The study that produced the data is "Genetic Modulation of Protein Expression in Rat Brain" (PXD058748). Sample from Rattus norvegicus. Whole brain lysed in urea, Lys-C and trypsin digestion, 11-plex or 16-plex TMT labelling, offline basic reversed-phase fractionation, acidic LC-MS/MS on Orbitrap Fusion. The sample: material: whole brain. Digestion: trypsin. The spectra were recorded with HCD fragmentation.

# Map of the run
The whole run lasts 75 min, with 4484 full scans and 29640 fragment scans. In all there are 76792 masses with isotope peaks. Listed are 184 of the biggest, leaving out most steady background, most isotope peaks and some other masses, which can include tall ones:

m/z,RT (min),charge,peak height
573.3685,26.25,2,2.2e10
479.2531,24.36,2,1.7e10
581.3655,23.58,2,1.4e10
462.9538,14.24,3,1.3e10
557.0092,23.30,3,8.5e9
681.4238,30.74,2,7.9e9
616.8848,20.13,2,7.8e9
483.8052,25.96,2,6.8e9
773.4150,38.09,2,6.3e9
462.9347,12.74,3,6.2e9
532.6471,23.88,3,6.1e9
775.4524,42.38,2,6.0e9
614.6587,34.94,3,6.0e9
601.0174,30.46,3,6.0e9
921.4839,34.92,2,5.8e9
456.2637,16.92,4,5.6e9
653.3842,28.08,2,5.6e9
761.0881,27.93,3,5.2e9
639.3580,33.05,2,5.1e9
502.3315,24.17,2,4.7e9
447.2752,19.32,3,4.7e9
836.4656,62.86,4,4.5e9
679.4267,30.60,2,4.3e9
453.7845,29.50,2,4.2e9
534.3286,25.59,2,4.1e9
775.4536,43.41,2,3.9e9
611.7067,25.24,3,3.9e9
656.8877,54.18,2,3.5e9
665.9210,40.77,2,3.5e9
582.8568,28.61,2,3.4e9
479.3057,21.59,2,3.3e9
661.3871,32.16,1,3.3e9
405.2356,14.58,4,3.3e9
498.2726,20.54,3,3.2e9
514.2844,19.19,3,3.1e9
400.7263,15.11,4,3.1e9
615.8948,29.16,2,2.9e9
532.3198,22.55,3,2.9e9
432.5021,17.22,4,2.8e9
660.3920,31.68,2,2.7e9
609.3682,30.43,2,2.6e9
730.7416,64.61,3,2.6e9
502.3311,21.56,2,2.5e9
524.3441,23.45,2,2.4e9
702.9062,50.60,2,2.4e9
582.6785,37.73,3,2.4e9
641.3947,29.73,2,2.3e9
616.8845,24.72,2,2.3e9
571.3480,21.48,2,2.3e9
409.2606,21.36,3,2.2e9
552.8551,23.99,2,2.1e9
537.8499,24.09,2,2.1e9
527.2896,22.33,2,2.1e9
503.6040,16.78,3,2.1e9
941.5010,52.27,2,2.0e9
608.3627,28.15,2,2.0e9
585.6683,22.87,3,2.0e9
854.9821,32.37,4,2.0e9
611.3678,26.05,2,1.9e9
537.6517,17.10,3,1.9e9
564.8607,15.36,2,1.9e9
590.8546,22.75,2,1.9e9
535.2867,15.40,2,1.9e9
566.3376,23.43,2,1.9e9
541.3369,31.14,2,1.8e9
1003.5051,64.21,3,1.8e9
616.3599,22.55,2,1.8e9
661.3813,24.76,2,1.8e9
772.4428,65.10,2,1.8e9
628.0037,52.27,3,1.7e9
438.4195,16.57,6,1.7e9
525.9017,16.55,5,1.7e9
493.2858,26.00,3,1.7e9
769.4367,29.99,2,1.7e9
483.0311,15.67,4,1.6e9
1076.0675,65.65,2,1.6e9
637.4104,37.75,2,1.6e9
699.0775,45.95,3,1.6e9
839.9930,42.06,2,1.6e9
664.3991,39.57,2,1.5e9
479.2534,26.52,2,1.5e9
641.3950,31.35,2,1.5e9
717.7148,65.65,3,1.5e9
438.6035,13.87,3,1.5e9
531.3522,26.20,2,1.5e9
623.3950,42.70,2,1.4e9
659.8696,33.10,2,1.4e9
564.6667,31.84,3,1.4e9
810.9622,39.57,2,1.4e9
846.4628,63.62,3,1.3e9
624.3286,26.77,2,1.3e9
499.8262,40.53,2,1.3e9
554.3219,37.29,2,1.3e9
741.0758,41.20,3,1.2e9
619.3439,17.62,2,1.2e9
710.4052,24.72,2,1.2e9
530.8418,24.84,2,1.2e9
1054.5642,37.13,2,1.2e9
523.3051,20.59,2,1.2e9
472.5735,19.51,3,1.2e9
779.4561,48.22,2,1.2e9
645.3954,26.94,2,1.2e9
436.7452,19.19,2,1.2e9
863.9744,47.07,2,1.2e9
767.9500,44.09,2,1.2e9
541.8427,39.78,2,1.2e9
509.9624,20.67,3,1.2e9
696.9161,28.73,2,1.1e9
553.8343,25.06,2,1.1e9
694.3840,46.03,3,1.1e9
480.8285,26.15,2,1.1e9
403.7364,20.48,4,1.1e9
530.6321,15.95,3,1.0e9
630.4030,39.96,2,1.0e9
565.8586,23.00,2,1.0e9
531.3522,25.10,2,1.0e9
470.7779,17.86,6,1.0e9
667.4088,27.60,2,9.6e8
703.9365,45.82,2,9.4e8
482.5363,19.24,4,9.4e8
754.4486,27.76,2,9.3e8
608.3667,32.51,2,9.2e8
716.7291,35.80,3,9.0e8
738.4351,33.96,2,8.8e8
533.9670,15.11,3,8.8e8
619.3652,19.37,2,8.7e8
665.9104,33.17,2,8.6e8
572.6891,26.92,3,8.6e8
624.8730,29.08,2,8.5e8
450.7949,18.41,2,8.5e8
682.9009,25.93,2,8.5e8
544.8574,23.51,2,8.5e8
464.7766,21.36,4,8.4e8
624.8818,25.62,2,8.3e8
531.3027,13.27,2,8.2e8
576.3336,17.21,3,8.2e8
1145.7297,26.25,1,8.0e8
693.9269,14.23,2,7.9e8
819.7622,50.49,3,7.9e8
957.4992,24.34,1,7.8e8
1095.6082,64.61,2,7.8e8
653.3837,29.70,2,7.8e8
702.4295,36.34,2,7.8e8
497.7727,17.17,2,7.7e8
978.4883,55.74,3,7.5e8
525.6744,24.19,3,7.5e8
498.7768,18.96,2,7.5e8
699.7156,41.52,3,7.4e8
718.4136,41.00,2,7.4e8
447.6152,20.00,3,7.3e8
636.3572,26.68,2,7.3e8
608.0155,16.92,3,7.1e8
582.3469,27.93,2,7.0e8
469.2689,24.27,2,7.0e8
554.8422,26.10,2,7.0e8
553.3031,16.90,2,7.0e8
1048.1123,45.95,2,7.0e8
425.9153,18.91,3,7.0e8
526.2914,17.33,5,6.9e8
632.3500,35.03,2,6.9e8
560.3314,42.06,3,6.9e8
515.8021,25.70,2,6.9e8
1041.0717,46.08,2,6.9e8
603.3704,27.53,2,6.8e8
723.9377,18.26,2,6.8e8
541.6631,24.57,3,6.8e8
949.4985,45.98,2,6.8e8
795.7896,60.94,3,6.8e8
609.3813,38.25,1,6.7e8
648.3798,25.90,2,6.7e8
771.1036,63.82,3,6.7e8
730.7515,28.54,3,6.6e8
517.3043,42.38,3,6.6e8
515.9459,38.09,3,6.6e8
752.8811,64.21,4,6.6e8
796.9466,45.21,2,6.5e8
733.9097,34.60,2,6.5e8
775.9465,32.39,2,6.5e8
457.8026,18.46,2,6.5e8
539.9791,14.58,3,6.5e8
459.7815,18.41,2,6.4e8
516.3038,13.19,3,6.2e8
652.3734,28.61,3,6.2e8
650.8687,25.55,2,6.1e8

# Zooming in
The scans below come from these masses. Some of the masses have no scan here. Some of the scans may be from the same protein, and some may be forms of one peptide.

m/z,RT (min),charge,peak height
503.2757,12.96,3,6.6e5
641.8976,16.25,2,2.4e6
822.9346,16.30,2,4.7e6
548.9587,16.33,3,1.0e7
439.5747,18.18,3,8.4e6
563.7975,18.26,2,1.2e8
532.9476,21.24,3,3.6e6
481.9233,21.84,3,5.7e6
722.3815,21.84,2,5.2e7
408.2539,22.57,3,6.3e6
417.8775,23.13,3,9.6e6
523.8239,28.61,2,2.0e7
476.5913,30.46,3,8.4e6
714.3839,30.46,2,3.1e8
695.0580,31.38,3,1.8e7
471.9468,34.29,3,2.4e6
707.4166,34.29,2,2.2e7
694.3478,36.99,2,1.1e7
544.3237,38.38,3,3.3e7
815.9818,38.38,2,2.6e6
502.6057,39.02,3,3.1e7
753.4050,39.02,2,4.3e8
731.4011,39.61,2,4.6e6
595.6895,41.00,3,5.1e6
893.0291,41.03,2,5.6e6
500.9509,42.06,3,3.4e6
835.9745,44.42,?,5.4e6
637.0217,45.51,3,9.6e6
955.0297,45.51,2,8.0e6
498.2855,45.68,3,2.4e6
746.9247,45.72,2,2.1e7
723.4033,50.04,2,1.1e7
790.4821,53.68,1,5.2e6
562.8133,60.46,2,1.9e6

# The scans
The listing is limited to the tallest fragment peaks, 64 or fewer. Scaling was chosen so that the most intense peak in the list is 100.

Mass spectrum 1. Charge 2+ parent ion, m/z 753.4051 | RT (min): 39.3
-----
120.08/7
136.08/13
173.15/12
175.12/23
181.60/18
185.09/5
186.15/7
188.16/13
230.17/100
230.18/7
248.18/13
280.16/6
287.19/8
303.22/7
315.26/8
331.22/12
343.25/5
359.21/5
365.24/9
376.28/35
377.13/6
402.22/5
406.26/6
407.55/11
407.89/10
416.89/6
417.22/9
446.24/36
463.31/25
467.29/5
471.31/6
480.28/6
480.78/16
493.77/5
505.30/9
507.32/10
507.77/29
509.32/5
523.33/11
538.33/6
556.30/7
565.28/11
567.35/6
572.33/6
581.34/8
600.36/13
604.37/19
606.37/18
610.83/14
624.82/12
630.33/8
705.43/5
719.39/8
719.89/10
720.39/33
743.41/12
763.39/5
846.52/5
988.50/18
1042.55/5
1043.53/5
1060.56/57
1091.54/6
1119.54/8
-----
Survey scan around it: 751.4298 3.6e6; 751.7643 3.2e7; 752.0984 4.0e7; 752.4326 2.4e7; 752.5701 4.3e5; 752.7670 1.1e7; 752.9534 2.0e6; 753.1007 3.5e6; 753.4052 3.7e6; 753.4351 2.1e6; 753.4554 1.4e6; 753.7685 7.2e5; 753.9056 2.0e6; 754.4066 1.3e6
Peptide: [TMT6plex]-TDPSIMGGMIVR
Confidence: confident
From: ATP synthase peripheral stalk subunit OSCP, mitochondrial (Atp5po, Q06647)
Ion assignments: 230.17 [whole tag], 1060.56 [y10], 446.24 [b2], 175.12 [y1], 988.50 [b8], 743.41 [b5], 331.22 [b1], 630.33 [b4], 1119.54 [b9], 303.22 [a1], 377.13 [int MGGM], 1091.54 [a9], 763.39 [y7], 1043.53 [y10-NH3], 1042.55 [y10-H2O]

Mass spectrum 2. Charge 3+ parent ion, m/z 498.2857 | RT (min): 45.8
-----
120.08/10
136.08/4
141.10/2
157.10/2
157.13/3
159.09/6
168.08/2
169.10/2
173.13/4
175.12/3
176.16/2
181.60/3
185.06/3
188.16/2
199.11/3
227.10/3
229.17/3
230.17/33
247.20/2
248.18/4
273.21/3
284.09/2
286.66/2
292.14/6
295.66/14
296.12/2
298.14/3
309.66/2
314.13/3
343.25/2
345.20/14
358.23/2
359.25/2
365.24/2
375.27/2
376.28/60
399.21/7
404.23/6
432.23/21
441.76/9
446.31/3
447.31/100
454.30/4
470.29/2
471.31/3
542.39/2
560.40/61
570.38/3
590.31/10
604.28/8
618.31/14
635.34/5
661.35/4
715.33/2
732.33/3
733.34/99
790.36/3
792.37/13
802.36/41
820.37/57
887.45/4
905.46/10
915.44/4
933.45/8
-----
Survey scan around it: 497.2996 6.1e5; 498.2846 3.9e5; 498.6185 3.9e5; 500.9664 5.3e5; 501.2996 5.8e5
Peptide: [TMT6plex]-DSWDSILAK[TMT6plex]
Confidence: confident
From: TBC1 domain family, member 13 (Tbc1d13, A0ABK0LAM5)
Ion assignments: 447.31 [y2], 733.34 [b4], 560.40 [y3], 376.28 [y1], 820.37 [b5], 802.36 [b5-H2O], 230.17 [whole tag], 432.23 [b2], 618.31 [b3], 345.20 [b1], 792.37 [a5], 590.31 [a3], 905.46 [a6], 933.45 [b6], 159.09 [immonium W], 404.23 [a2], 915.44 [b6-H2O], 542.39 [y3-H2O], 715.33 [b4-H2O], 359.25 [y1-NH3]

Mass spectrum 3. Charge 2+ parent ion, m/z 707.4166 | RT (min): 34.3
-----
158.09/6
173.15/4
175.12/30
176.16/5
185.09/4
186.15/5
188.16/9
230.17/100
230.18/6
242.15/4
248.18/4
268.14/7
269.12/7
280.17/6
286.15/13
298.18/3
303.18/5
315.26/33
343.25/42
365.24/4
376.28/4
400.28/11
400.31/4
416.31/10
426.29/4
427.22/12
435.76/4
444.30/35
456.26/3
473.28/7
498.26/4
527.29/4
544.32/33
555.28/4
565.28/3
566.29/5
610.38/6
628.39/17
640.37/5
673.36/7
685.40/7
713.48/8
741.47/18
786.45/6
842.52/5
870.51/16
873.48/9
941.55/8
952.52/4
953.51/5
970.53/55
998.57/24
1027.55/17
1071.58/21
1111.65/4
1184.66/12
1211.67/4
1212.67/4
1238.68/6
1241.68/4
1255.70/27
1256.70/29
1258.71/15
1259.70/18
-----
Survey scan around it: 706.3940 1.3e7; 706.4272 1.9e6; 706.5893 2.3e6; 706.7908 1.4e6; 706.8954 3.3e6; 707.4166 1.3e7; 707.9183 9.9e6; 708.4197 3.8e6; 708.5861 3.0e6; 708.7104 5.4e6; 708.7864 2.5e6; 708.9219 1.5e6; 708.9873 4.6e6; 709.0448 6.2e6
Peptide: [TMT6plex]-LTPSLEAGLQR
Confidence: confident
From: Vacuolar protein sorting-associated protein 11 homolog (Vps11, D3ZTB4)
Ion assignments: 230.17 [whole tag], 970.53 [y9], 343.25 [b1], 444.30 [b2], 315.26 [a1], 544.32 [y5], 175.12 [y1], 998.57 [b8], 1071.58 [y10], 741.47 [b5], 628.39 [b4], 870.51 [b6], 286.15 [y2-NH3], 427.22 [int PSLE], 416.31 [a2], 873.48 [y8], 713.48 [a5], 941.55 [b7], 673.36 [y6], 473.28 [y4], 610.38 [b4-H2O], 280.17 [int PSL-H2O], 158.09 [y1-NH3], 786.45 [y7], 842.52 [a6], 953.51 [y9-NH3], 303.18 [y2], 242.15 [int LQ], 527.29 [y5-NH3], 426.29 [b2-H2O], 555.28 [int PSLEAG], 185.09 [int PS], 952.52 [y9-H2O], 498.26 [int PSLEA], 1111.65 [b9], 298.18 [int PSL], 456.26 [y4-NH3]

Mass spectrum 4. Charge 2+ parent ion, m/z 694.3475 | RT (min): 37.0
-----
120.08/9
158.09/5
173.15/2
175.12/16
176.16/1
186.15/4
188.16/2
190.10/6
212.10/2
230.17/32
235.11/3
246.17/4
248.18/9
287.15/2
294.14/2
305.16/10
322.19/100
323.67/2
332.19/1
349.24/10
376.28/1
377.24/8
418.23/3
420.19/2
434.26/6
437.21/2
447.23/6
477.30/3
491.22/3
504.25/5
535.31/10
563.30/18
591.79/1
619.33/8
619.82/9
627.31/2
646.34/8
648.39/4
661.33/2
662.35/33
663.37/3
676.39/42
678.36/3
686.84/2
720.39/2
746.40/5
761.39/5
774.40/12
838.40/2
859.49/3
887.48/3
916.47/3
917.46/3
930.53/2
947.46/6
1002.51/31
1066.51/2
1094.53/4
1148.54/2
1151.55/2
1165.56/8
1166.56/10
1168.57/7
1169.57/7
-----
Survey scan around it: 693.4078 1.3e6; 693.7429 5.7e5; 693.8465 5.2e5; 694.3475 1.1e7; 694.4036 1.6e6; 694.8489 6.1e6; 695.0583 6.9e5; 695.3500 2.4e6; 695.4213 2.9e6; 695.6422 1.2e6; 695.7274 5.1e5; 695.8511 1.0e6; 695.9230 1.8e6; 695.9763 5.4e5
Peptide: [TMT6plex]-FGEM[Oxidation]QLDFR
Confidence: confident
From: dolichyl-diphosphooligosaccharide--protein glycotransferase (Stt3b, A0ABK0L9F4)
Ion assignments: 322.19 [y2], 662.35 [p-CH4SO++], 230.17 [whole tag], 1002.51 [b7-CH4SO], 563.30 [b3], 175.12 [y1], 774.40 [b5-CH4SO], 535.31 [a3], 305.16 [y2-NH3], 349.24 [a1], 120.08 [immonium F], 377.24 [b1], 646.34 [b4-CH4SO], 434.26 [b2], 947.46 [y8-CH4SO], 158.09 [y1-NH3], 761.39 [y6-CH4SO], 887.48 [b6-CH4SO], 678.36 [y5], 661.33 [y5-NH3], 420.19 [y3-NH3], 1066.51 [b7], 437.21 [y3], 838.40 [b5]

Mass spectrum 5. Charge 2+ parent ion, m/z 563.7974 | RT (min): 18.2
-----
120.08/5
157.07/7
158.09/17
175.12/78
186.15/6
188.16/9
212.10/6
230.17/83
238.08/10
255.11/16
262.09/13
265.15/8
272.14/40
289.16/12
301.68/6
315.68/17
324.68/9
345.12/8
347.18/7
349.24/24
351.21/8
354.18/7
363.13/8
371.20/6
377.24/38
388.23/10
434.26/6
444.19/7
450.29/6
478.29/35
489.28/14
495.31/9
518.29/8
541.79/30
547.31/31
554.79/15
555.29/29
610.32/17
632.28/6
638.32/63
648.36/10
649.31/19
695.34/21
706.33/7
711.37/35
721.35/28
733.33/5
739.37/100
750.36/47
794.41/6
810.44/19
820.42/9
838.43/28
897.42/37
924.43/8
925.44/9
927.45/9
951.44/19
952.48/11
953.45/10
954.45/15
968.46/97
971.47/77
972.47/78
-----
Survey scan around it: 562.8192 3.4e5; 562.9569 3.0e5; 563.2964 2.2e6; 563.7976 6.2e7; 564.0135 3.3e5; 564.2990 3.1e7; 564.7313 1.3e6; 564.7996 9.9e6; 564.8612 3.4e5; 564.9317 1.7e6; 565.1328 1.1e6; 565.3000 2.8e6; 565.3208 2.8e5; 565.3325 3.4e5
Peptide: [TMT6plex]-FTC[Carbamidomethyl]TVNR
Confidence: confident
From: AP-1 complex subunit gamma (Ap1g1, A0A8I5Y697)
Ion assignments: 739.37 [b4], 230.17 [whole tag], 175.12 [y1], 638.32 [b3], 750.36 [y6], 272.14 [y2-NH3], 377.24 [b1], 478.29 [b2], 711.37 [a4], 555.29 [p-NH3++], 721.35 [b4-H2O], 838.43 [b5], 349.24 [a1], 810.44 [a5], 649.31 [y5], 610.32 [a3], 158.09 [y1-NH3], 554.79 [p-H2O++], 489.28 [y4], 262.09 [int TC[Carbamidomethyl]], 289.16 [y2], 952.48 [b6], 388.23 [y3], 820.42 [b5-H2O], 345.12 [int TC[Carbamidomethyl]T-H2O], 363.13 [int TC[Carbamidomethyl]T], 450.29 [a2], 371.20 [y3-NH3], 632.28 [y5-NH3], 120.08 [immonium F], 733.33 [y6-NH3]

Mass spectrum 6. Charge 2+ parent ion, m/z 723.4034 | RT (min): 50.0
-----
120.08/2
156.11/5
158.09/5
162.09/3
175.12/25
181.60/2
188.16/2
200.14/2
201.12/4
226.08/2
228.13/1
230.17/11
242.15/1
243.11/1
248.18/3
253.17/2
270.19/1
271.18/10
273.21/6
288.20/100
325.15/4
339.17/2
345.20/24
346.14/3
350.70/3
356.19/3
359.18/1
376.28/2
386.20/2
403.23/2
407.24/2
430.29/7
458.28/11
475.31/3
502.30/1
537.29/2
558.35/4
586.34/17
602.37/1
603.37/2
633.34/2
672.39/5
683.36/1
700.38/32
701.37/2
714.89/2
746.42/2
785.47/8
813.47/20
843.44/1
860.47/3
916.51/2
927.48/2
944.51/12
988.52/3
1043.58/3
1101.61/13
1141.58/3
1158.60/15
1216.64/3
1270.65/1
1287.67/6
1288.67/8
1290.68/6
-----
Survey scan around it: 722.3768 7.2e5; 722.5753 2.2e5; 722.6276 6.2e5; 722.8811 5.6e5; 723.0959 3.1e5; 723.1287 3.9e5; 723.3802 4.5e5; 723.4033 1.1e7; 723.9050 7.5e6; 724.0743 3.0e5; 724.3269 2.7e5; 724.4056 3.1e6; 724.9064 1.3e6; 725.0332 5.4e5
Peptide: [TMT6plex]-DLQNLMVDLR
Confidence: confident
From: Mitochondrial potassium channel (Ccdc51, Q5PPN7)
Ion assignments: 288.20 [y2], 700.38 [b4], 175.12 [y1], 345.20 [b1], 813.47 [b5], 586.34 [b3], 1158.60 [b8], 1101.61 [y9], 944.51 [b6], 230.17 [whole tag], 458.28 [b2], 271.18 [y2-NH3], 785.47 [a5], 430.29 [a2], 158.09 [y1-NH3], 672.39 [a4], 558.35 [a3], 860.47 [y7], 1043.58 [b7], 988.52 [y8], 356.19 [int LQN], 1141.58 [b8-NH3], 346.14 [int MVD], 386.20 [y3-NH3], 746.42 [y6], 633.34 [y5], 927.48 [b6-NH3], 403.23 [y3], 714.89 [p-NH3++], 916.51 [a6], 200.14 [int NL-CO], 242.15 [int LQ], 243.11 [int QN], 843.44 [y7-NH3], 270.19 [y2-H2O], 359.18 [int NLM], 683.36 [b4-NH3], 228.13 [int NL], 502.30 [y4]

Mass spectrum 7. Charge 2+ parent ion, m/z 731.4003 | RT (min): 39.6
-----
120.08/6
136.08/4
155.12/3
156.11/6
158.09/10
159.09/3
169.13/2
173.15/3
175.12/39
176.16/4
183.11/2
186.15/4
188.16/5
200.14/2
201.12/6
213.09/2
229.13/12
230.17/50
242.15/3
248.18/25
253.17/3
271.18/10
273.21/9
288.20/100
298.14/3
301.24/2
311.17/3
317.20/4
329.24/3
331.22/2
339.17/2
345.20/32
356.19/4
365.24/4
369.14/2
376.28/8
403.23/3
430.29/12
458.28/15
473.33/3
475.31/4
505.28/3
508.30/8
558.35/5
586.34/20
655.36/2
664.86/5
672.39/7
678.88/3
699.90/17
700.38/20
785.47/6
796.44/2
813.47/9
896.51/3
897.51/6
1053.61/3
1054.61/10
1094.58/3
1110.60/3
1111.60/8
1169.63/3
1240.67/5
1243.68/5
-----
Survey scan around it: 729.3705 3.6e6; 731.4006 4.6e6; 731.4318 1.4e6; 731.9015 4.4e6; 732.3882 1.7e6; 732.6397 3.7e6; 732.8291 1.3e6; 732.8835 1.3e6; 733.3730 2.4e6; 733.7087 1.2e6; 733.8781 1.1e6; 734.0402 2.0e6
Relative to scan 6, this peptide measures about 15.99 Da heavier. Recurring here: that scan's b1, b2, b3, b4, b5, y1, y2 and y3.
Peptide: [TMT6plex]-DLQNLM[Oxidation]VDLR
Confidence: confident
From: Mitochondrial potassium channel (Ccdc51, Q5PPN7)
Ion assignments: 288.20 [y2], 230.17 [whole tag], 175.12 [y1], 345.20 [b1], 700.38 [b4], 586.34 [b3], 458.28 [b2], 430.29 [a2], 158.09 [y1-NH3], 271.18 [y2-NH3], 813.47 [b5], 672.39 [a4], 785.47 [a5], 558.35 [a3], 317.20 [a1], 356.19 [int LQN], 896.51 [b6-CH4SO], 403.23 [y3], 1110.60 [b8-CH4SO], 242.15 [int LQ], 1053.61 [y9-CH4SO], 796.44 [b5-NH3]

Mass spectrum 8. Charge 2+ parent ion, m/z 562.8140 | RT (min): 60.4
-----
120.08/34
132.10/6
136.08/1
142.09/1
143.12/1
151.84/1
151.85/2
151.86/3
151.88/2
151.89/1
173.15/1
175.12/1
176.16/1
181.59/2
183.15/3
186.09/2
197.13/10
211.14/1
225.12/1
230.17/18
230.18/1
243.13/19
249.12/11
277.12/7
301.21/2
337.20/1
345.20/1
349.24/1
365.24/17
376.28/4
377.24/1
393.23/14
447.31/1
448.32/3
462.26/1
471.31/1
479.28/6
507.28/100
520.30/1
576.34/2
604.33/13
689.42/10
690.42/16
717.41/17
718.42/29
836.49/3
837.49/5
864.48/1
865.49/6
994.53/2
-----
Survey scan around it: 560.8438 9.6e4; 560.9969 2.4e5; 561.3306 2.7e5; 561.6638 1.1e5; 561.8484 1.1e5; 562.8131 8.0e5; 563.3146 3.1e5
Peptide: [TMT6plex]-YNPLFEL
Confidence: fairly confident
From: Bridge-like lipid transfer protein family member 3A (Bltp3a, A0A8I5ZTR4)
Ion assignments: 507.28 [b2], 120.08 [immonium F], 243.13 [y2-H2O], 230.17 [whole tag], 717.41 [b4], 365.24 [a1], 393.23 [b1], 604.33 [b3], 249.12 [int FE-CO], 689.42 [a4], 277.12 [int FE], 479.28 [a2], 132.10 [y1], 183.15 [int PL-CO], 836.49 [a5], 576.34 [a3], 136.08 [immonium Y], 864.48 [b5], 211.14 [int PL]

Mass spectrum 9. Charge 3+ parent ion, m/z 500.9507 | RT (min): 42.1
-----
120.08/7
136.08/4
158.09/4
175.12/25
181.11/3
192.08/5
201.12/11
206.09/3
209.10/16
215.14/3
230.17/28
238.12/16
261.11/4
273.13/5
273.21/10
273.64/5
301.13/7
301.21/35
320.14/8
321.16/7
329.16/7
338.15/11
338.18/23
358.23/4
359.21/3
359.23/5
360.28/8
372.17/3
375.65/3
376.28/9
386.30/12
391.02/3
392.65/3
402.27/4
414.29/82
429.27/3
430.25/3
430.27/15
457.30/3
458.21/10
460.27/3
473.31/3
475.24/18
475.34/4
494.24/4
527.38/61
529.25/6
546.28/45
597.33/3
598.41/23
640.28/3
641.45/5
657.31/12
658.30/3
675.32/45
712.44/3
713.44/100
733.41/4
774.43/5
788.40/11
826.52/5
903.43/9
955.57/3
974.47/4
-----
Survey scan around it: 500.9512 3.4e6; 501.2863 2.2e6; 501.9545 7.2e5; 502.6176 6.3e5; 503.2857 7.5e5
Peptide: [TMT6plex]-ALLADIEAHYR
Confidence: confident
From: WASH complex subunit 5 (rCG_59552, A6HRM1)
Ion assignments: 713.44 [b5], 414.29 [b2], 527.38 [b3], 546.28 [y4], 675.32 [y5], 301.21 [b1], 230.17 [whole tag], 175.12 [y1], 598.41 [b4], 338.18 [y2], 475.24 [y3], 238.12 [y3++], 209.10 [int AH], 386.30 [a2], 657.31 [y5-H2O], 788.40 [y6], 338.15 [int EAH], 273.21 [a1], 458.21 [y3-NH3], 903.43 [y7], 320.14 [int EAH-H2O], 321.16 [y2-NH3], 301.13 [int HY], 329.16 [y5-H2O++], 529.25 [y4-NH3], 273.13 [int HY-CO], 273.64 [y4++], 826.52 [b6], 974.47 [y8], 136.08 [immonium Y], 158.09 [y1-NH3], 372.17 [int AHY], 658.30 [y5-NH3], 955.57 [b7], 181.11 [int AH-CO]

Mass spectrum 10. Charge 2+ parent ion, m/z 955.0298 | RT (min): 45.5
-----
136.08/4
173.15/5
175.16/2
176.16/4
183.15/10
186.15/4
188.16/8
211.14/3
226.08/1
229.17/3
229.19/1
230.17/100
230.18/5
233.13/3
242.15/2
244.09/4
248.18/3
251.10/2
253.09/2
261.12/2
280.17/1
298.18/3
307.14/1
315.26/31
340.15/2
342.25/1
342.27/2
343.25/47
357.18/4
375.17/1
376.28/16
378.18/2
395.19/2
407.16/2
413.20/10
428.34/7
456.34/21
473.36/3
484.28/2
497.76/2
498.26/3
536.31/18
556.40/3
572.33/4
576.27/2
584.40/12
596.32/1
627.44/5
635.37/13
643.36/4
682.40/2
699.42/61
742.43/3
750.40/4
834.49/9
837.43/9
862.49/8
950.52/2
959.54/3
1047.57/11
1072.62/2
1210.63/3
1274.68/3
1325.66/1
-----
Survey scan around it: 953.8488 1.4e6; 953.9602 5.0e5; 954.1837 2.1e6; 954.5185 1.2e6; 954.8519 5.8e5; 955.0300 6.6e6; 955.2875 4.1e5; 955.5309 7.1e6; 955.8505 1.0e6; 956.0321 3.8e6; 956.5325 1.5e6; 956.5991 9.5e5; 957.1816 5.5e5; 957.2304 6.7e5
Peptide: [TMT6plex]-LLQDYPISDVC[Carbamidomethyl]K[TMT6plex]
Confidence: confident
From: TBC1 domain family, member 13 (Tbc1d13, A0ABK0LAM5)
Ion assignments: 230.17 [whole tag], 699.42 [b4], 343.25 [b1], 315.26 [a1], 456.34 [b2], 536.31 [y2], 376.28 [y1], 635.37 [y3], 584.40 [b3], 1047.57 [y7], 183.15 [int PI-CO], 413.20 [int PISD], 837.43 [y5], 834.49 [a5], 862.49 [b5], 428.34 [a2], 357.18 [int LQD], 136.08 [immonium Y], 750.40 [y4], 244.09 [int QD], 556.40 [a3], 211.14 [int PI], 1210.63 [y8], 959.54 [b6], 298.18 [int PIS], 1274.68 [b9], 233.13 [int YP-CO], 261.12 [int YP], 407.16 [int QDY], 242.15 [int LQ], 682.40 [b4-NH3], 950.52 [y6], 1072.62 [b7], 1325.66 [y9], 280.17 [int PIS-H2O]

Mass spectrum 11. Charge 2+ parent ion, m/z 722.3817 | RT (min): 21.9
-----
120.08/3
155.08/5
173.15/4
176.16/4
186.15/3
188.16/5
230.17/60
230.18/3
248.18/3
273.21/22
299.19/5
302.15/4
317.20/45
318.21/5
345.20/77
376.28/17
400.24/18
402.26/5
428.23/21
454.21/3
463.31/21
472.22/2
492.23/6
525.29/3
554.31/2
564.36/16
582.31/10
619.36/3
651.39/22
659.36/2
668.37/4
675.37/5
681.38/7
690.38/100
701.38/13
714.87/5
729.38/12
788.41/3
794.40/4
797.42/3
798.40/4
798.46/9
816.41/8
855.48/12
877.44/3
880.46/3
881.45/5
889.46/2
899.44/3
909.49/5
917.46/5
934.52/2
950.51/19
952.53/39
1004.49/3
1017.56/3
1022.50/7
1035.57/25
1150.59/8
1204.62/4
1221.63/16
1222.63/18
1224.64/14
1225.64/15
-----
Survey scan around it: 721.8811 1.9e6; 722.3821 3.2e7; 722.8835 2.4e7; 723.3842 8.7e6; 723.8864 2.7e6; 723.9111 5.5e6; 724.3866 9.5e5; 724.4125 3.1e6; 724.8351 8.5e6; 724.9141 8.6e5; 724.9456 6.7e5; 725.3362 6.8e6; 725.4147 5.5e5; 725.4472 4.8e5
Peptide: [TMT6plex]-DM[Oxidation]PGFSTSK[TMT6plex]
Confidence: confident
From: Isovaleryl-CoA dehydrogenase, mitochondrial (Ivd, P12007)
Ion assignments: 690.38 [p-CH4SO++], 345.20 [b1], 230.17 [whole tag], 317.20 [a1], 952.53 [y7], 1035.57 [y8-CH4SO], 651.39 [y4], 463.31 [y2], 428.23 [b2-CH4SO], 376.28 [y1], 564.36 [y3], 729.38 [b5-CH4SO], 855.48 [y6], 582.31 [b4-CH4SO], 798.46 [y5], 816.41 [b6-CH4SO], 492.23 [b2], 917.46 [b7-CH4SO], 302.15 [int PGF], 120.08 [immonium F], 525.29 [b3-CH4SO], 1004.49 [b8-CH4SO], 934.52 [y7-H2O]

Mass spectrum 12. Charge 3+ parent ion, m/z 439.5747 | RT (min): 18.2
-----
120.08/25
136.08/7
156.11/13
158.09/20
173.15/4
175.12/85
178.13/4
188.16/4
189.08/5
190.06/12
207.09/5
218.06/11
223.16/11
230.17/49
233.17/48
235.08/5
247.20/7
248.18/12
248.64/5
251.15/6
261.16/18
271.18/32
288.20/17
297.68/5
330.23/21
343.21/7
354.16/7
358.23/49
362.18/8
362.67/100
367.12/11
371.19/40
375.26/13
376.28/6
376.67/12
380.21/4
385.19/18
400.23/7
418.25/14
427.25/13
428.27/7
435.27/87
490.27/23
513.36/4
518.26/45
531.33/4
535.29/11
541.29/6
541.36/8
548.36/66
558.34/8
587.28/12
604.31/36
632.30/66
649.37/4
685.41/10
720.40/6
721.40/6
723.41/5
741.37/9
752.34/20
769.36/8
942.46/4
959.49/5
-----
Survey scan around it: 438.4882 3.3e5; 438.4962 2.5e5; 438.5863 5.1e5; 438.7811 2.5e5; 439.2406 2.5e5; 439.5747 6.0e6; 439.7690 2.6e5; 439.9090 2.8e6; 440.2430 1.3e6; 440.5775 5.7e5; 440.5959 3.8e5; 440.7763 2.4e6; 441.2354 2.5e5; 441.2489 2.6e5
Peptide: [TMT6plex]-QC[Carbamidomethyl]NHIFLR
Confidence: confident
From: Serine/threonine-protein phosphatase 2A 56 kDa regulatory subunit beta isoform (Ppp2r5b, Q80W83)
Ion assignments: 435.27 [y3], 175.12 [y1], 548.36 [y4], 632.30 [b3], 358.23 [b1], 230.17 [whole tag], 233.17 [int IF-CO], 518.26 [b2], 604.31 [a3], 271.18 [y2-NH3], 120.08 [immonium F], 490.27 [a2], 330.23 [a1], 158.09 [y1-NH3], 752.34 [b4-NH3], 261.16 [int IF], 385.19 [b4++], 288.20 [y2], 418.25 [y3-NH3], 376.67 [b4-NH3++], 223.16 [int HI-CO], 685.41 [y5], 741.37 [a4], 769.36 [b4], 400.23 [y6++], 343.21 [y5++], 251.15 [int HI], 959.49 [y7], 531.33 [y4-NH3], 942.46 [y7-NH3]

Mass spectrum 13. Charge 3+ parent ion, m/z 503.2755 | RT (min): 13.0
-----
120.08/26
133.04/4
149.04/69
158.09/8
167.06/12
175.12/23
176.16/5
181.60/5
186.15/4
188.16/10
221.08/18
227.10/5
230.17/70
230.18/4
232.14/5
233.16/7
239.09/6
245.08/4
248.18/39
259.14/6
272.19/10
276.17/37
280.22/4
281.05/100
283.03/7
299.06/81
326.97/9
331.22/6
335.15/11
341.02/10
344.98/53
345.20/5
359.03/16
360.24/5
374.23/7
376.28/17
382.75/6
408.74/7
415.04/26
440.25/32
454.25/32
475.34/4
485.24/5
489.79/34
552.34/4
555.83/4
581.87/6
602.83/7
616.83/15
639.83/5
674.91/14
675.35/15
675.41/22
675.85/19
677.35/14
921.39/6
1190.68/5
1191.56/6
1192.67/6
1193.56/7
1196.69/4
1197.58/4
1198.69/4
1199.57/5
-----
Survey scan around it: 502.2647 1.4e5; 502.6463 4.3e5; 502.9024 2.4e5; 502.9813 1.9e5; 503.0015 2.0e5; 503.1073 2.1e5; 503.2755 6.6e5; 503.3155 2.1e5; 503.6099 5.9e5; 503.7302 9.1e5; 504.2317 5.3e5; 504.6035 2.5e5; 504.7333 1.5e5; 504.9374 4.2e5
Peptide: [TMT6plex]-K[TMT6plex]C[Carbamidomethyl]C[Carbamidomethyl]VPETR
Confidence: fairly confident
From: Neurolysin, mitochondrial (Nln, P42676)
Ion assignments: 230.17 [whole tag], 276.17 [y2], 454.25 [b3++], 175.12 [y1], 616.83 [b6++], 158.09 [y1-NH3], 374.23 [b2++], 921.39 [y7], 259.14 [y2-NH3], 485.24 [y4-NH3], 133.04 [immonium C(cam)]

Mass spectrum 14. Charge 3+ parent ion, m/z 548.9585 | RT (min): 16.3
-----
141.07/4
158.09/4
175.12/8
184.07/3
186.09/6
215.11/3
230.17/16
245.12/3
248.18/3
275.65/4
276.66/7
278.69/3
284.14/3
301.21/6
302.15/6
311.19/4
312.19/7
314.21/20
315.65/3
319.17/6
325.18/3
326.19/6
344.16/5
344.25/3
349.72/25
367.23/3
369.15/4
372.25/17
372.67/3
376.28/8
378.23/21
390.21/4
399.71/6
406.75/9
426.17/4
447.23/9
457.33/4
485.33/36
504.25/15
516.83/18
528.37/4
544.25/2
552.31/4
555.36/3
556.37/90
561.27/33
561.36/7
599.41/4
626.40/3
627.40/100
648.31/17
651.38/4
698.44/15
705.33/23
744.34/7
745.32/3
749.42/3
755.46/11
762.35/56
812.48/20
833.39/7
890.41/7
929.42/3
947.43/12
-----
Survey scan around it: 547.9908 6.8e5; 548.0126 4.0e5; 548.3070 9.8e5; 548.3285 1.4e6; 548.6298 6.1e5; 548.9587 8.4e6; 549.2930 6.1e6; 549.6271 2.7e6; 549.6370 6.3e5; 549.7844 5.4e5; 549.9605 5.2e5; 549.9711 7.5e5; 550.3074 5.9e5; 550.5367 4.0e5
Peptide: [TMT6plex]-AALAAAGGAGGSGGGAGSR
Confidence: confident
From: Coiled-coil domain containing 85C (Ccdc85c, A0A8I5YBH3)
Ion assignments: 627.40 [b5], 556.37 [b4], 762.35 [y10], 485.33 [b3], 561.27 [y7], 705.33 [y9], 812.48 [b8], 648.31 [y8], 372.25 [b2], 230.17 [whole tag], 504.25 [y6], 698.44 [b6], 947.43 [y13], 755.46 [b7], 447.23 [y5], 175.12 [y1], 833.39 [y11], 890.41 [y12], 744.34 [y10-H2O], 319.17 [y3], 186.09 [int AGG], 301.21 [b1], 302.15 [y3-NH3], 344.16 [y9-H2O++], 599.41 [a5], 457.33 [a3], 158.09 [y1-NH3], 390.21 [y4], 528.37 [a4], 315.65 [y8-H2O++], 372.67 [y10-H2O++], 245.12 [y2-NH3], 344.25 [a2], 745.32 [y10-NH3], 215.11 [y5-H2O++], 929.42 [y13-H2O], 544.25 [y7-NH3]

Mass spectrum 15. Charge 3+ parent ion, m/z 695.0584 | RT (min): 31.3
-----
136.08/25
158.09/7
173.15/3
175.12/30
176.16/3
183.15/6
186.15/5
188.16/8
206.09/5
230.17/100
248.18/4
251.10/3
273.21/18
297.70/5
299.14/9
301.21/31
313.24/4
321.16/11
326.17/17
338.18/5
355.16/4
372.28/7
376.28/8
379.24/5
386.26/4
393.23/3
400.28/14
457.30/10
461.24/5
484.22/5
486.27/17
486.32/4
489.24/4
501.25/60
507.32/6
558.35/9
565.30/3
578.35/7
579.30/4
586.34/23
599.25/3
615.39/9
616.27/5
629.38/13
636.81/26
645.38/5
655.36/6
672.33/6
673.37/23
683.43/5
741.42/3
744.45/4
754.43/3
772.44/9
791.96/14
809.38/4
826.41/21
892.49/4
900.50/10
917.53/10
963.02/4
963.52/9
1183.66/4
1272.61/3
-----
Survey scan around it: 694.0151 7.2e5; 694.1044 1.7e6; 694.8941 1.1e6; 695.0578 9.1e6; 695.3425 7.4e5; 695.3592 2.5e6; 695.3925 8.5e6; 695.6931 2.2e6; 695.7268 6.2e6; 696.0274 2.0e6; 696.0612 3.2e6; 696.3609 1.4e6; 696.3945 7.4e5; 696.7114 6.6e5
Peptide: [TMT6plex]-AVGESVQK[TMT6plex]PLDYYR
Confidence: confident
From: UDP-glucose 4-epimerase (Gale, P18645)
Ion assignments: 230.17 [whole tag], 501.25 [y3], 301.21 [b1], 175.12 [y1], 136.08 [immonium Y], 673.37 [b5], 586.34 [b4], 826.41 [y6], 273.21 [a1], 326.17 [int PLD], 400.28 [b2], 791.96 [b11++], 629.38 [b8++], 321.16 [y2-NH3], 900.50 [b7], 457.30 [b3], 772.44 [b6], 558.35 [a4], 372.28 [a2], 158.09 [y1-NH3], 655.36 [b5-H2O], 645.38 [a5], 338.18 [y2], 683.43 [int K[TMT6plex]PLD], 484.22 [y3-NH3], 616.27 [y4], 486.32 [int QK[TMT6plex]], 489.24 [int PLDY], 744.45 [a6], 1183.66 [y7], 809.38 [y6-NH3], 754.43 [b6-H2O], 599.25 [y4-NH3]

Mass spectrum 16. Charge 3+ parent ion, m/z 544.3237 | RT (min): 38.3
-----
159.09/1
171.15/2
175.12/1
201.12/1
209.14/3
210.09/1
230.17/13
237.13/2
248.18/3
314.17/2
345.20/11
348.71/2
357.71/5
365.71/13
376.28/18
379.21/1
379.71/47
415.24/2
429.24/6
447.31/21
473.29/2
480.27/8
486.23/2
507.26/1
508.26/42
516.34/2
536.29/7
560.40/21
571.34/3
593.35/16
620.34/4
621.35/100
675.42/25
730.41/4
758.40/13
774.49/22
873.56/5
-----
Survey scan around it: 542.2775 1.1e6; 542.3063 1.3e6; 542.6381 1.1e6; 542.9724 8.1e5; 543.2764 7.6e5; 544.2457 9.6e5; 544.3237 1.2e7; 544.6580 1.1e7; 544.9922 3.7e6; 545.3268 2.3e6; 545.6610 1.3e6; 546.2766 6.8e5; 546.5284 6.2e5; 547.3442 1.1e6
Peptide: [TMT6plex]-DYIHVVDLAK[TMT6plex]
Confidence: confident
From: UDP-glucose 4-epimerase (Gale, P18645)
Ion assignments: 621.35 [b3], 379.71 [b4++], 508.26 [b2], 675.42 [y4], 774.49 [y5], 447.31 [y2], 560.40 [y3], 376.28 [y1], 593.35 [a3], 230.17 [whole tag], 758.40 [b4], 345.20 [b1], 480.27 [a2], 536.29 [b7++], 429.24 [b5++], 873.56 [y6], 730.41 [a4], 209.14 [int HV-CO], 237.13 [int HV], 314.17 [int VVD]

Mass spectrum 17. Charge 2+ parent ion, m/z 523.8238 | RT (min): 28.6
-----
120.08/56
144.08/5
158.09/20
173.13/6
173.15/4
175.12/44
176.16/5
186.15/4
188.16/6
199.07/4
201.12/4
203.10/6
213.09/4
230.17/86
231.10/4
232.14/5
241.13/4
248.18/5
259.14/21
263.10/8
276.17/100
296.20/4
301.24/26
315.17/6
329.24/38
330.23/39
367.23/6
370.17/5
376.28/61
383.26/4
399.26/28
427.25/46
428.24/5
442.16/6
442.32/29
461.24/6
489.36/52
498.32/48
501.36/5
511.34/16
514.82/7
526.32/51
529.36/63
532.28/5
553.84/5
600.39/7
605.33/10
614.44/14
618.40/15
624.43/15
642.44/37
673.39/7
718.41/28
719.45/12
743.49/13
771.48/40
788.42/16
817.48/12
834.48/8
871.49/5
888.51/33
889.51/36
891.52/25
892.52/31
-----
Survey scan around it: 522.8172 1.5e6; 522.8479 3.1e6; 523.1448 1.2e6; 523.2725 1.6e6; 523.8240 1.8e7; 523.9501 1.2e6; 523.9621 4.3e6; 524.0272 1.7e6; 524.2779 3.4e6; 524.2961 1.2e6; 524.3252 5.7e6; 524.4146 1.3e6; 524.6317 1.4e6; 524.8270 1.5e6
Peptide: [TMT6plex]-VLSLETR
Confidence: leaning
Other contenders: [TMT6plex]-VLSIETR (doubtful)
The I/L forms fit the peaks equally well.
From: Noelin-3 (Olfm3, P63057)
Ion assignments for the first candidate: 276.17 [y2], 230.17 [whole tag], 529.36 [b3], 175.12 [y1], 771.48 [b5], 329.24 [b1], 642.44 [b4], 442.32 [b2], 718.41 [y6], 301.24 [a1], 259.14 [y2-NH3], 158.09 [y1-NH3], 511.34 [b3-H2O], 624.43 [b4-H2O], 614.44 [a4], 743.49 [a5], 605.33 [y5], 514.82 [p-H2O++], 501.36 [a3]

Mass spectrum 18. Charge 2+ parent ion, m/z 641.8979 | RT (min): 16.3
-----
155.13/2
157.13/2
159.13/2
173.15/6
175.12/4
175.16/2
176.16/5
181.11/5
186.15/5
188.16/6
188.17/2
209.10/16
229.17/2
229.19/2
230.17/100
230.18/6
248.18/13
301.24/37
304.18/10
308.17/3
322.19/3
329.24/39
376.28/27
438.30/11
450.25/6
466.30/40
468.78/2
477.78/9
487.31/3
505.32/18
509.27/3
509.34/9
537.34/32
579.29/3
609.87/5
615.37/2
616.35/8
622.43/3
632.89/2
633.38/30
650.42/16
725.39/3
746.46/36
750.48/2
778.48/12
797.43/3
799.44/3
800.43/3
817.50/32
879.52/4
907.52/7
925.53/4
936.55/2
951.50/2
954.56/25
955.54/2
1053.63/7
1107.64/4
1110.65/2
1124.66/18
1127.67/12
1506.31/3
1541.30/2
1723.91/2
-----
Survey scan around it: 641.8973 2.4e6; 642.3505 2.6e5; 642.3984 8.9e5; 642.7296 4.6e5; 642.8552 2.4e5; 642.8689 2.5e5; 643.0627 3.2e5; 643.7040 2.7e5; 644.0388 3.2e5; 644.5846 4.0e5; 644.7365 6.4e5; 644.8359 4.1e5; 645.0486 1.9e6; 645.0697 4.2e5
Peptide: [TMT6plex]-VHALQEK[TMT6plex]
Confidence: confident
From: Vacuolar protein sorting-associated protein 11 homolog (Vps11, D3ZTB4)
Ion assignments: 230.17 [whole tag], 466.30 [b2], 329.24 [b1], 301.24 [a1], 746.46 [y4], 817.50 [y5], 537.34 [b3], 633.38 [y3], 376.28 [y1], 954.56 [y6], 505.32 [y2], 209.10 [int HA], 650.42 [b4], 778.48 [b5], 438.30 [a2], 509.34 [a3], 477.78 [y6++], 616.35 [y3-NH3], 907.52 [b6], 450.25 [int HALQ], 181.11 [int HA-CO], 879.52 [a6], 622.43 [a4], 322.19 [int HAL], 487.31 [y2-H2O], 615.37 [y3-H2O], 468.78 [y6-H2O++], 936.55 [y6-H2O], 750.48 [a5], 632.89 [p-H2O++]

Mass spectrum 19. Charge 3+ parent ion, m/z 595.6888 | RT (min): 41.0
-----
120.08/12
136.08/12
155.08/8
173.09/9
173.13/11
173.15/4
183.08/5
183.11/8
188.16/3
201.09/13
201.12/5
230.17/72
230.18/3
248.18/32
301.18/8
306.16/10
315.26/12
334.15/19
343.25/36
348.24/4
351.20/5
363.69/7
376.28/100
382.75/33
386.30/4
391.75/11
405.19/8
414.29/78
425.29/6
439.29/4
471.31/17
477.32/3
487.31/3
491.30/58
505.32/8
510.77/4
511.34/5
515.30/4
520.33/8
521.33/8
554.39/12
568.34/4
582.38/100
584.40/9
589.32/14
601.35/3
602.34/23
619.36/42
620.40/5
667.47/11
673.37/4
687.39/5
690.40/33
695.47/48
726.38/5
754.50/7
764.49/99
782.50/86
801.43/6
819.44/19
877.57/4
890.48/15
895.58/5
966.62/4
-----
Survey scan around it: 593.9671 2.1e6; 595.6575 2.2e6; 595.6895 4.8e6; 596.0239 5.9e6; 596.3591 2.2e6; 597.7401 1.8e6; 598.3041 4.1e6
Peptide: [TMT6plex]-IAPALSIAEAQDK[TMT6plex]
Confidence: confident
From: Sorting nexin 19 (Snx19, D3ZXB9)
Ion assignments: 376.28 [y1], 582.38 [b4], 764.49 [b6-H2O], 782.50 [b6], 414.29 [b2], 230.17 [whole tag], 491.30 [y2], 695.47 [b5], 619.36 [y3], 343.25 [b1], 690.40 [y4], 819.44 [y5], 890.48 [y6], 201.09 [int AE], 554.39 [a4], 315.26 [a1], 667.47 [a5], 173.13 [int LS-CO], 173.09 [int AE-CO], 301.18 [y3-H2O++], 183.11 [int LS-H2O], 754.50 [a6], 801.43 [y5-H2O], 895.58 [b7], 201.12 [int LS], 511.34 [b3], 183.08 [int AE-H2O], 877.57 [b7-H2O], 386.30 [a2], 966.62 [b8], 673.37 [y4-NH3], 601.35 [y3-H2O]

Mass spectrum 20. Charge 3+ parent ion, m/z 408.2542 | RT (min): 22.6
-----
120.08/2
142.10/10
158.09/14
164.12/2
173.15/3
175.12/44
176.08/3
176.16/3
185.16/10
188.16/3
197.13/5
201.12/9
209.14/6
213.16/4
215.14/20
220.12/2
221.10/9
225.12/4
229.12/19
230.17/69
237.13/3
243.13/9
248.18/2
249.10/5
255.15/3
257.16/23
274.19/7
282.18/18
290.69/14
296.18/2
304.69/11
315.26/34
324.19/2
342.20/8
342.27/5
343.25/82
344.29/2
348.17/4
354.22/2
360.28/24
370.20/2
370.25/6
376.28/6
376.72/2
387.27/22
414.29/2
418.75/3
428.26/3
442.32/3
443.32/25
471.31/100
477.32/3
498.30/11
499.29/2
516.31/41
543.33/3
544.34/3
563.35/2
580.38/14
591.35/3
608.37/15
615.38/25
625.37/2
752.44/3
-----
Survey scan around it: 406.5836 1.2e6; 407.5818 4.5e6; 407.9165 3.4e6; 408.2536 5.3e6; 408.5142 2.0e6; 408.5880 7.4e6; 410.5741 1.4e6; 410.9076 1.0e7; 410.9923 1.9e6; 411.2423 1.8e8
Peptide: [TMT6plex]-LQHVELVR
Confidence: confident
From: Kazrin (Kazn, Q5FWS6)
Ion assignments: 471.31 [b2], 343.25 [b1], 230.17 [whole tag], 175.12 [y1], 516.31 [y4], 315.26 [a1], 615.38 [y5], 443.32 [a2], 257.16 [y2-NH3], 387.27 [y3], 215.14 [int EL-CO], 229.12 [int VE], 608.37 [b3], 158.09 [y1-NH3], 580.38 [a3], 498.30 [y4-H2O], 304.69 [b3++], 185.16 [int LV-CO], 201.12 [int VE-CO], 243.13 [int EL], 342.20 [int VEL], 274.19 [y2], 370.25 [y3-NH3], 209.14 [int HV-CO], 225.12 [int EL-H2O], 213.16 [int LV], 752.44 [y6], 237.13 [int HV], 591.35 [b3-NH3], 418.75 [b5++], 296.18 [b3-NH3++], 324.19 [int VEL-H2O], 499.29 [y4-NH3], 354.22 [b4++], 376.72 [y6++]

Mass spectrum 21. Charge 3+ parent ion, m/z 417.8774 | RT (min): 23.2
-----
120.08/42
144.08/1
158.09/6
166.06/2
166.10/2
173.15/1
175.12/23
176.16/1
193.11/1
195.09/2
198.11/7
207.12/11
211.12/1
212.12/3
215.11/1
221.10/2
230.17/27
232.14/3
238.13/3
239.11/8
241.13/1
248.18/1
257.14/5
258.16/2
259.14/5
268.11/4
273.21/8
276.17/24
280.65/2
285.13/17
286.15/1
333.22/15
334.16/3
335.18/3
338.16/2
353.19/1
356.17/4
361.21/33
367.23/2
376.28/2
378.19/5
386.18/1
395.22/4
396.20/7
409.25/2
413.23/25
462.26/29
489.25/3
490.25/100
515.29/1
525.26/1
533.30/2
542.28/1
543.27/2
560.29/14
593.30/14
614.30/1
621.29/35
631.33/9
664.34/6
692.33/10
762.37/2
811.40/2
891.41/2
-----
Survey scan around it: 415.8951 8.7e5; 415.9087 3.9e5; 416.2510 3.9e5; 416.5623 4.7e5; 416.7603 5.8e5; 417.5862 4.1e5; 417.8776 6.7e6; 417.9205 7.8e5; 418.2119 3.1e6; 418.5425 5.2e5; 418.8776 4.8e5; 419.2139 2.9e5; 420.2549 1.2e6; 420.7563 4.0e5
Peptide: [TMT6plex]-MEMAFHTR
Confidence: confident
From: Neurolysin, mitochondrial (Nln, P42676)
Ion assignments: 490.25 [b2], 120.08 [immonium F], 621.29 [b3], 361.21 [b1], 462.26 [a2], 230.17 [whole tag], 413.23 [y3], 276.17 [y2], 175.12 [y1], 285.13 [int FH], 333.22 [a1], 560.29 [y4], 593.30 [a3], 207.12 [y3++], 692.33 [b4], 631.33 [y5], 239.11 [int HT], 198.11 [y3-H2O++], 396.20 [y3-NH3], 158.09 [y1-NH3], 664.34 [a4], 259.14 [y2-NH3], 257.14 [int FH-CO], 395.22 [y3-H2O], 356.17 [int AFH], 221.10 [int HT-H2O], 258.16 [y2-H2O], 280.65 [y4++], 762.37 [y6], 891.41 [y7], 543.27 [y4-NH3], 542.28 [y4-H2O], 386.18 [int FHT], 614.30 [y5-NH3], 211.12 [int HT-CO]

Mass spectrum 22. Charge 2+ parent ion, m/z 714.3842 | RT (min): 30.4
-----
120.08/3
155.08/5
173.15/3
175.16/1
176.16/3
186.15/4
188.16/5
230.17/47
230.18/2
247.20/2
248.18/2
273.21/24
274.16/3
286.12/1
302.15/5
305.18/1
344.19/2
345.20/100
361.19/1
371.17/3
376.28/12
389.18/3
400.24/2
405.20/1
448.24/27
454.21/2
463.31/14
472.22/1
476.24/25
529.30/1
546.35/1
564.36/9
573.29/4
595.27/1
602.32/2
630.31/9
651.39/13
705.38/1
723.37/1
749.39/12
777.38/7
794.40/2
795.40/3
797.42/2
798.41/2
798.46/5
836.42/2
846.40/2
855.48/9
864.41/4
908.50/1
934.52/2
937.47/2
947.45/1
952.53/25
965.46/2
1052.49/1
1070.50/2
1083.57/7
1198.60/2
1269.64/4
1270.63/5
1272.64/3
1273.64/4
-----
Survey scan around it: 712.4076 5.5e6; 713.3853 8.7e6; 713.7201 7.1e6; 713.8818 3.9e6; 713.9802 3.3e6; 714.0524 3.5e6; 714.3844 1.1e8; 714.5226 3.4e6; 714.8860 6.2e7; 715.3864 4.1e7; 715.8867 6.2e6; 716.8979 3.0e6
Against scan 11, this peptide measures about 16.00 Da lighter. The peaks in common include scan 11's b1, y1, y2, y3, y4, y5, y6 and y7. Shifted by that mass: that scan's b2 to 476.24.
Peptide: [TMT6plex]-DMPGFSTSK[TMT6plex]
Confidence: confident
From: Isovaleryl-CoA dehydrogenase, mitochondrial (Ivd, P12007)
Ion assignments: 345.20 [b1], 230.17 [whole tag], 448.24 [a2], 476.24 [b2], 952.53 [y7], 463.31 [y2], 651.39 [y4], 749.39 [a5], 376.28 [y1], 564.36 [y3], 855.48 [y6], 630.31 [b4], 1083.57 [y8], 777.38 [b5], 302.15 [int PGF], 155.08 [int PG], 798.46 [y5], 573.29 [b3], 864.41 [b6], 120.08 [immonium F], 389.18 [int PGFS], 836.42 [a6], 934.52 [y7-H2O], 846.40 [b6-H2O], 965.46 [b7], 602.32 [a4], 937.47 [a7], 947.45 [b7-H2O], 286.12 [int MPG], 1052.49 [b8], 705.38 [p-H2O++], 546.35 [y3-H2O]

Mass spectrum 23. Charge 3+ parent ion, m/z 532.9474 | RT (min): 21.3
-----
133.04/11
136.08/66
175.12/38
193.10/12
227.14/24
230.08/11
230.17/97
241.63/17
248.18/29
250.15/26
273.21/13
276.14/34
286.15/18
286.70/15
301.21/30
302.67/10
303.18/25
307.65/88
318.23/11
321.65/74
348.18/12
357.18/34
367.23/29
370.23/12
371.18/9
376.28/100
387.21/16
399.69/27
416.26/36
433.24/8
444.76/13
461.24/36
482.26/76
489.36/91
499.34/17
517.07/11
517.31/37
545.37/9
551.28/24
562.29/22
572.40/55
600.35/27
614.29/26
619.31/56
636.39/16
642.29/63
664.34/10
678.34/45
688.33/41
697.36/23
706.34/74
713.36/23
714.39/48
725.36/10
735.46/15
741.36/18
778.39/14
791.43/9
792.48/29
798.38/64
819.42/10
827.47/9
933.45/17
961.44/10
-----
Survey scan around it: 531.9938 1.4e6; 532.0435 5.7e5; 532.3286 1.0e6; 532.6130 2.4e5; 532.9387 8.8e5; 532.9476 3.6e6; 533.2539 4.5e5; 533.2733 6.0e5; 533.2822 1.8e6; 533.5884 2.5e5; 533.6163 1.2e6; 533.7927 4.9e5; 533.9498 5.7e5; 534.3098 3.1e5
Peptide: [TMT6plex]-HDC[Carbamidomethyl]VGYM[Oxidation]LK[TMT6plex]
Confidence: confident
From: ubiquitinyl hydrolase 1 (Usp11, A0A8L2QN44)
Ion assignments: 376.28 [y1], 230.17 [whole tag], 489.36 [y2], 482.26 [b2], 321.65 [b3++], 136.08 [immonium Y], 798.38 [b5], 642.29 [b3], 572.40 [y3-CH4SO], 367.23 [b1], 792.48 [y5-CH4SO], 399.69 [b5++], 614.29 [a3], 713.36 [a4], 741.36 [b4], 241.63 [b2++], 933.45 [a6], 636.39 [y3], 735.46 [y4-CH4SO], 133.04 [immonium C(cam)], 961.44 [b6], 371.18 [b4++]

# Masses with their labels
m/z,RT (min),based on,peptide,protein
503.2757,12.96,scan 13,[TMT6plex]-K[TMT6plex]C[Carbamidomethyl]C[Carbamidomethyl]VPETR,Nln
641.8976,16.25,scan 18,[TMT6plex]-VHALQEK[TMT6plex],Vps11
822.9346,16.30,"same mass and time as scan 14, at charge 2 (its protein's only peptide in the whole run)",[TMT6plex]-AALAAAGGAGGSGGGAGSR,Ccdc85c (rests on one peptide)
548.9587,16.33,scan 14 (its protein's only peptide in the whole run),[TMT6plex]-AALAAAGGAGGSGGGAGSR,Ccdc85c (rests on one peptide)
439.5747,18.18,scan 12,[TMT6plex]-QC[Carbamidomethyl]NHIFLR,Ppp2r5b
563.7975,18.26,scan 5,[TMT6plex]-FTC[Carbamidomethyl]TVNR,Ap1g1
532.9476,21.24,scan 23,[TMT6plex]-HDC[Carbamidomethyl]VGYM[Oxidation]LK[TMT6plex],Usp11
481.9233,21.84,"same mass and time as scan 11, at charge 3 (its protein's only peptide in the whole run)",[TMT6plex]-DM[Oxidation]PGFSTSK[TMT6plex],Ivd (rests on one peptide)
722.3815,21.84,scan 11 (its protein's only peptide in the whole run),[TMT6plex]-DM[Oxidation]PGFSTSK[TMT6plex],Ivd (rests on one peptide)
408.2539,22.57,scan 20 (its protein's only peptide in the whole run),[TMT6plex]-LQHVELVR,Kazn (rests on one peptide)
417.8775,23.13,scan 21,[TMT6plex]-MEMAFHTR,Nln
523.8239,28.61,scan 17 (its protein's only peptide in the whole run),[TMT6plex]-VLSLETR (I or L uncertain),Olfm3 (rests on one peptide)
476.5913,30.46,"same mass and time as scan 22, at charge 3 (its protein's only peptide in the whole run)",[TMT6plex]-DMPGFSTSK[TMT6plex],Ivd (rests on one peptide)
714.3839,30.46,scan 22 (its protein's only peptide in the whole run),[TMT6plex]-DMPGFSTSK[TMT6plex],Ivd (rests on one peptide)
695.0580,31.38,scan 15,[TMT6plex]-AVGESVQK[TMT6plex]PLDYYR,Gale
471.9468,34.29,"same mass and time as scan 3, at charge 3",[TMT6plex]-LTPSLEAGLQR,Vps11
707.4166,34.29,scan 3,[TMT6plex]-LTPSLEAGLQR,Vps11
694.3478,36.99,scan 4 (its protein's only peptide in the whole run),[TMT6plex]-FGEM[Oxidation]QLDFR,Stt3b (rests on one peptide)
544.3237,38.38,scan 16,[TMT6plex]-DYIHVVDLAK[TMT6plex],Gale
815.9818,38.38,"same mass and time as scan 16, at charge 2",[TMT6plex]-DYIHVVDLAK[TMT6plex],Gale
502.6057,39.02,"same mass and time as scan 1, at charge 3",[TMT6plex]-TDPSIMGGMIVR,Atp5po
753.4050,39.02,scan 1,[TMT6plex]-TDPSIMGGMIVR,Atp5po
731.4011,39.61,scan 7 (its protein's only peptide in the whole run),[TMT6plex]-DLQNLM[Oxidation]VDLR,Ccdc51 (rests on one peptide)
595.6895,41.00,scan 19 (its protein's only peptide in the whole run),[TMT6plex]-IAPALSIAEAQDK[TMT6plex],Snx19 (rests on one peptide)
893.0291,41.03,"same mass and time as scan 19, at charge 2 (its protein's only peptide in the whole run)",[TMT6plex]-IAPALSIAEAQDK[TMT6plex],Snx19 (rests on one peptide)
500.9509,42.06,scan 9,[TMT6plex]-ALLADIEAHYR,WASH complex subunit 5 (A6HRM1)
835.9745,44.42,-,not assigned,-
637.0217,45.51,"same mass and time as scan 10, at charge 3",[TMT6plex]-LLQDYPISDVC[Carbamidomethyl]K[TMT6plex],Tbc1d13
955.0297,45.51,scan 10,[TMT6plex]-LLQDYPISDVC[Carbamidomethyl]K[TMT6plex],Tbc1d13
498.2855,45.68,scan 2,[TMT6plex]-DSWDSILAK[TMT6plex],Tbc1d13
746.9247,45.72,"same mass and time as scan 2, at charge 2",[TMT6plex]-DSWDSILAK[TMT6plex],Tbc1d13
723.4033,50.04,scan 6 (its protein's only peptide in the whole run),[TMT6plex]-DLQNLMVDLR,Ccdc51 (rests on one peptide)
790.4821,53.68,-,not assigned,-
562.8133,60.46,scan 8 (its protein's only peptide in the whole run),[TMT6plex]-YNPLFEL,Bltp3a (rests on one peptide)

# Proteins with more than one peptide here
- Scans 2 and 10: 2 peptides of TBC1 domain family, member 13 (Tbc1d13, A0ABK0LAM5). These scans cover residues 118-126 and 438-449 of its 461 residues.
- Scans 3 and 18: 2 peptides of Vacuolar protein sorting-associated protein 11 homolog (Vps11, D3ZTB4). These scans cover residues 349-355 and 921-931 of its 941 residues.
- Scans 13 and 21: 2 peptides of Neurolysin, mitochondrial (Nln, P42676). These scans cover residues 254-261 and 264-271 of its 704 residues.
- Scans 15 and 16: 2 peptides of UDP-glucose 4-epimerase (Gale, P18645). These scans cover residues 93-106 and 239-248 of its 347 residues.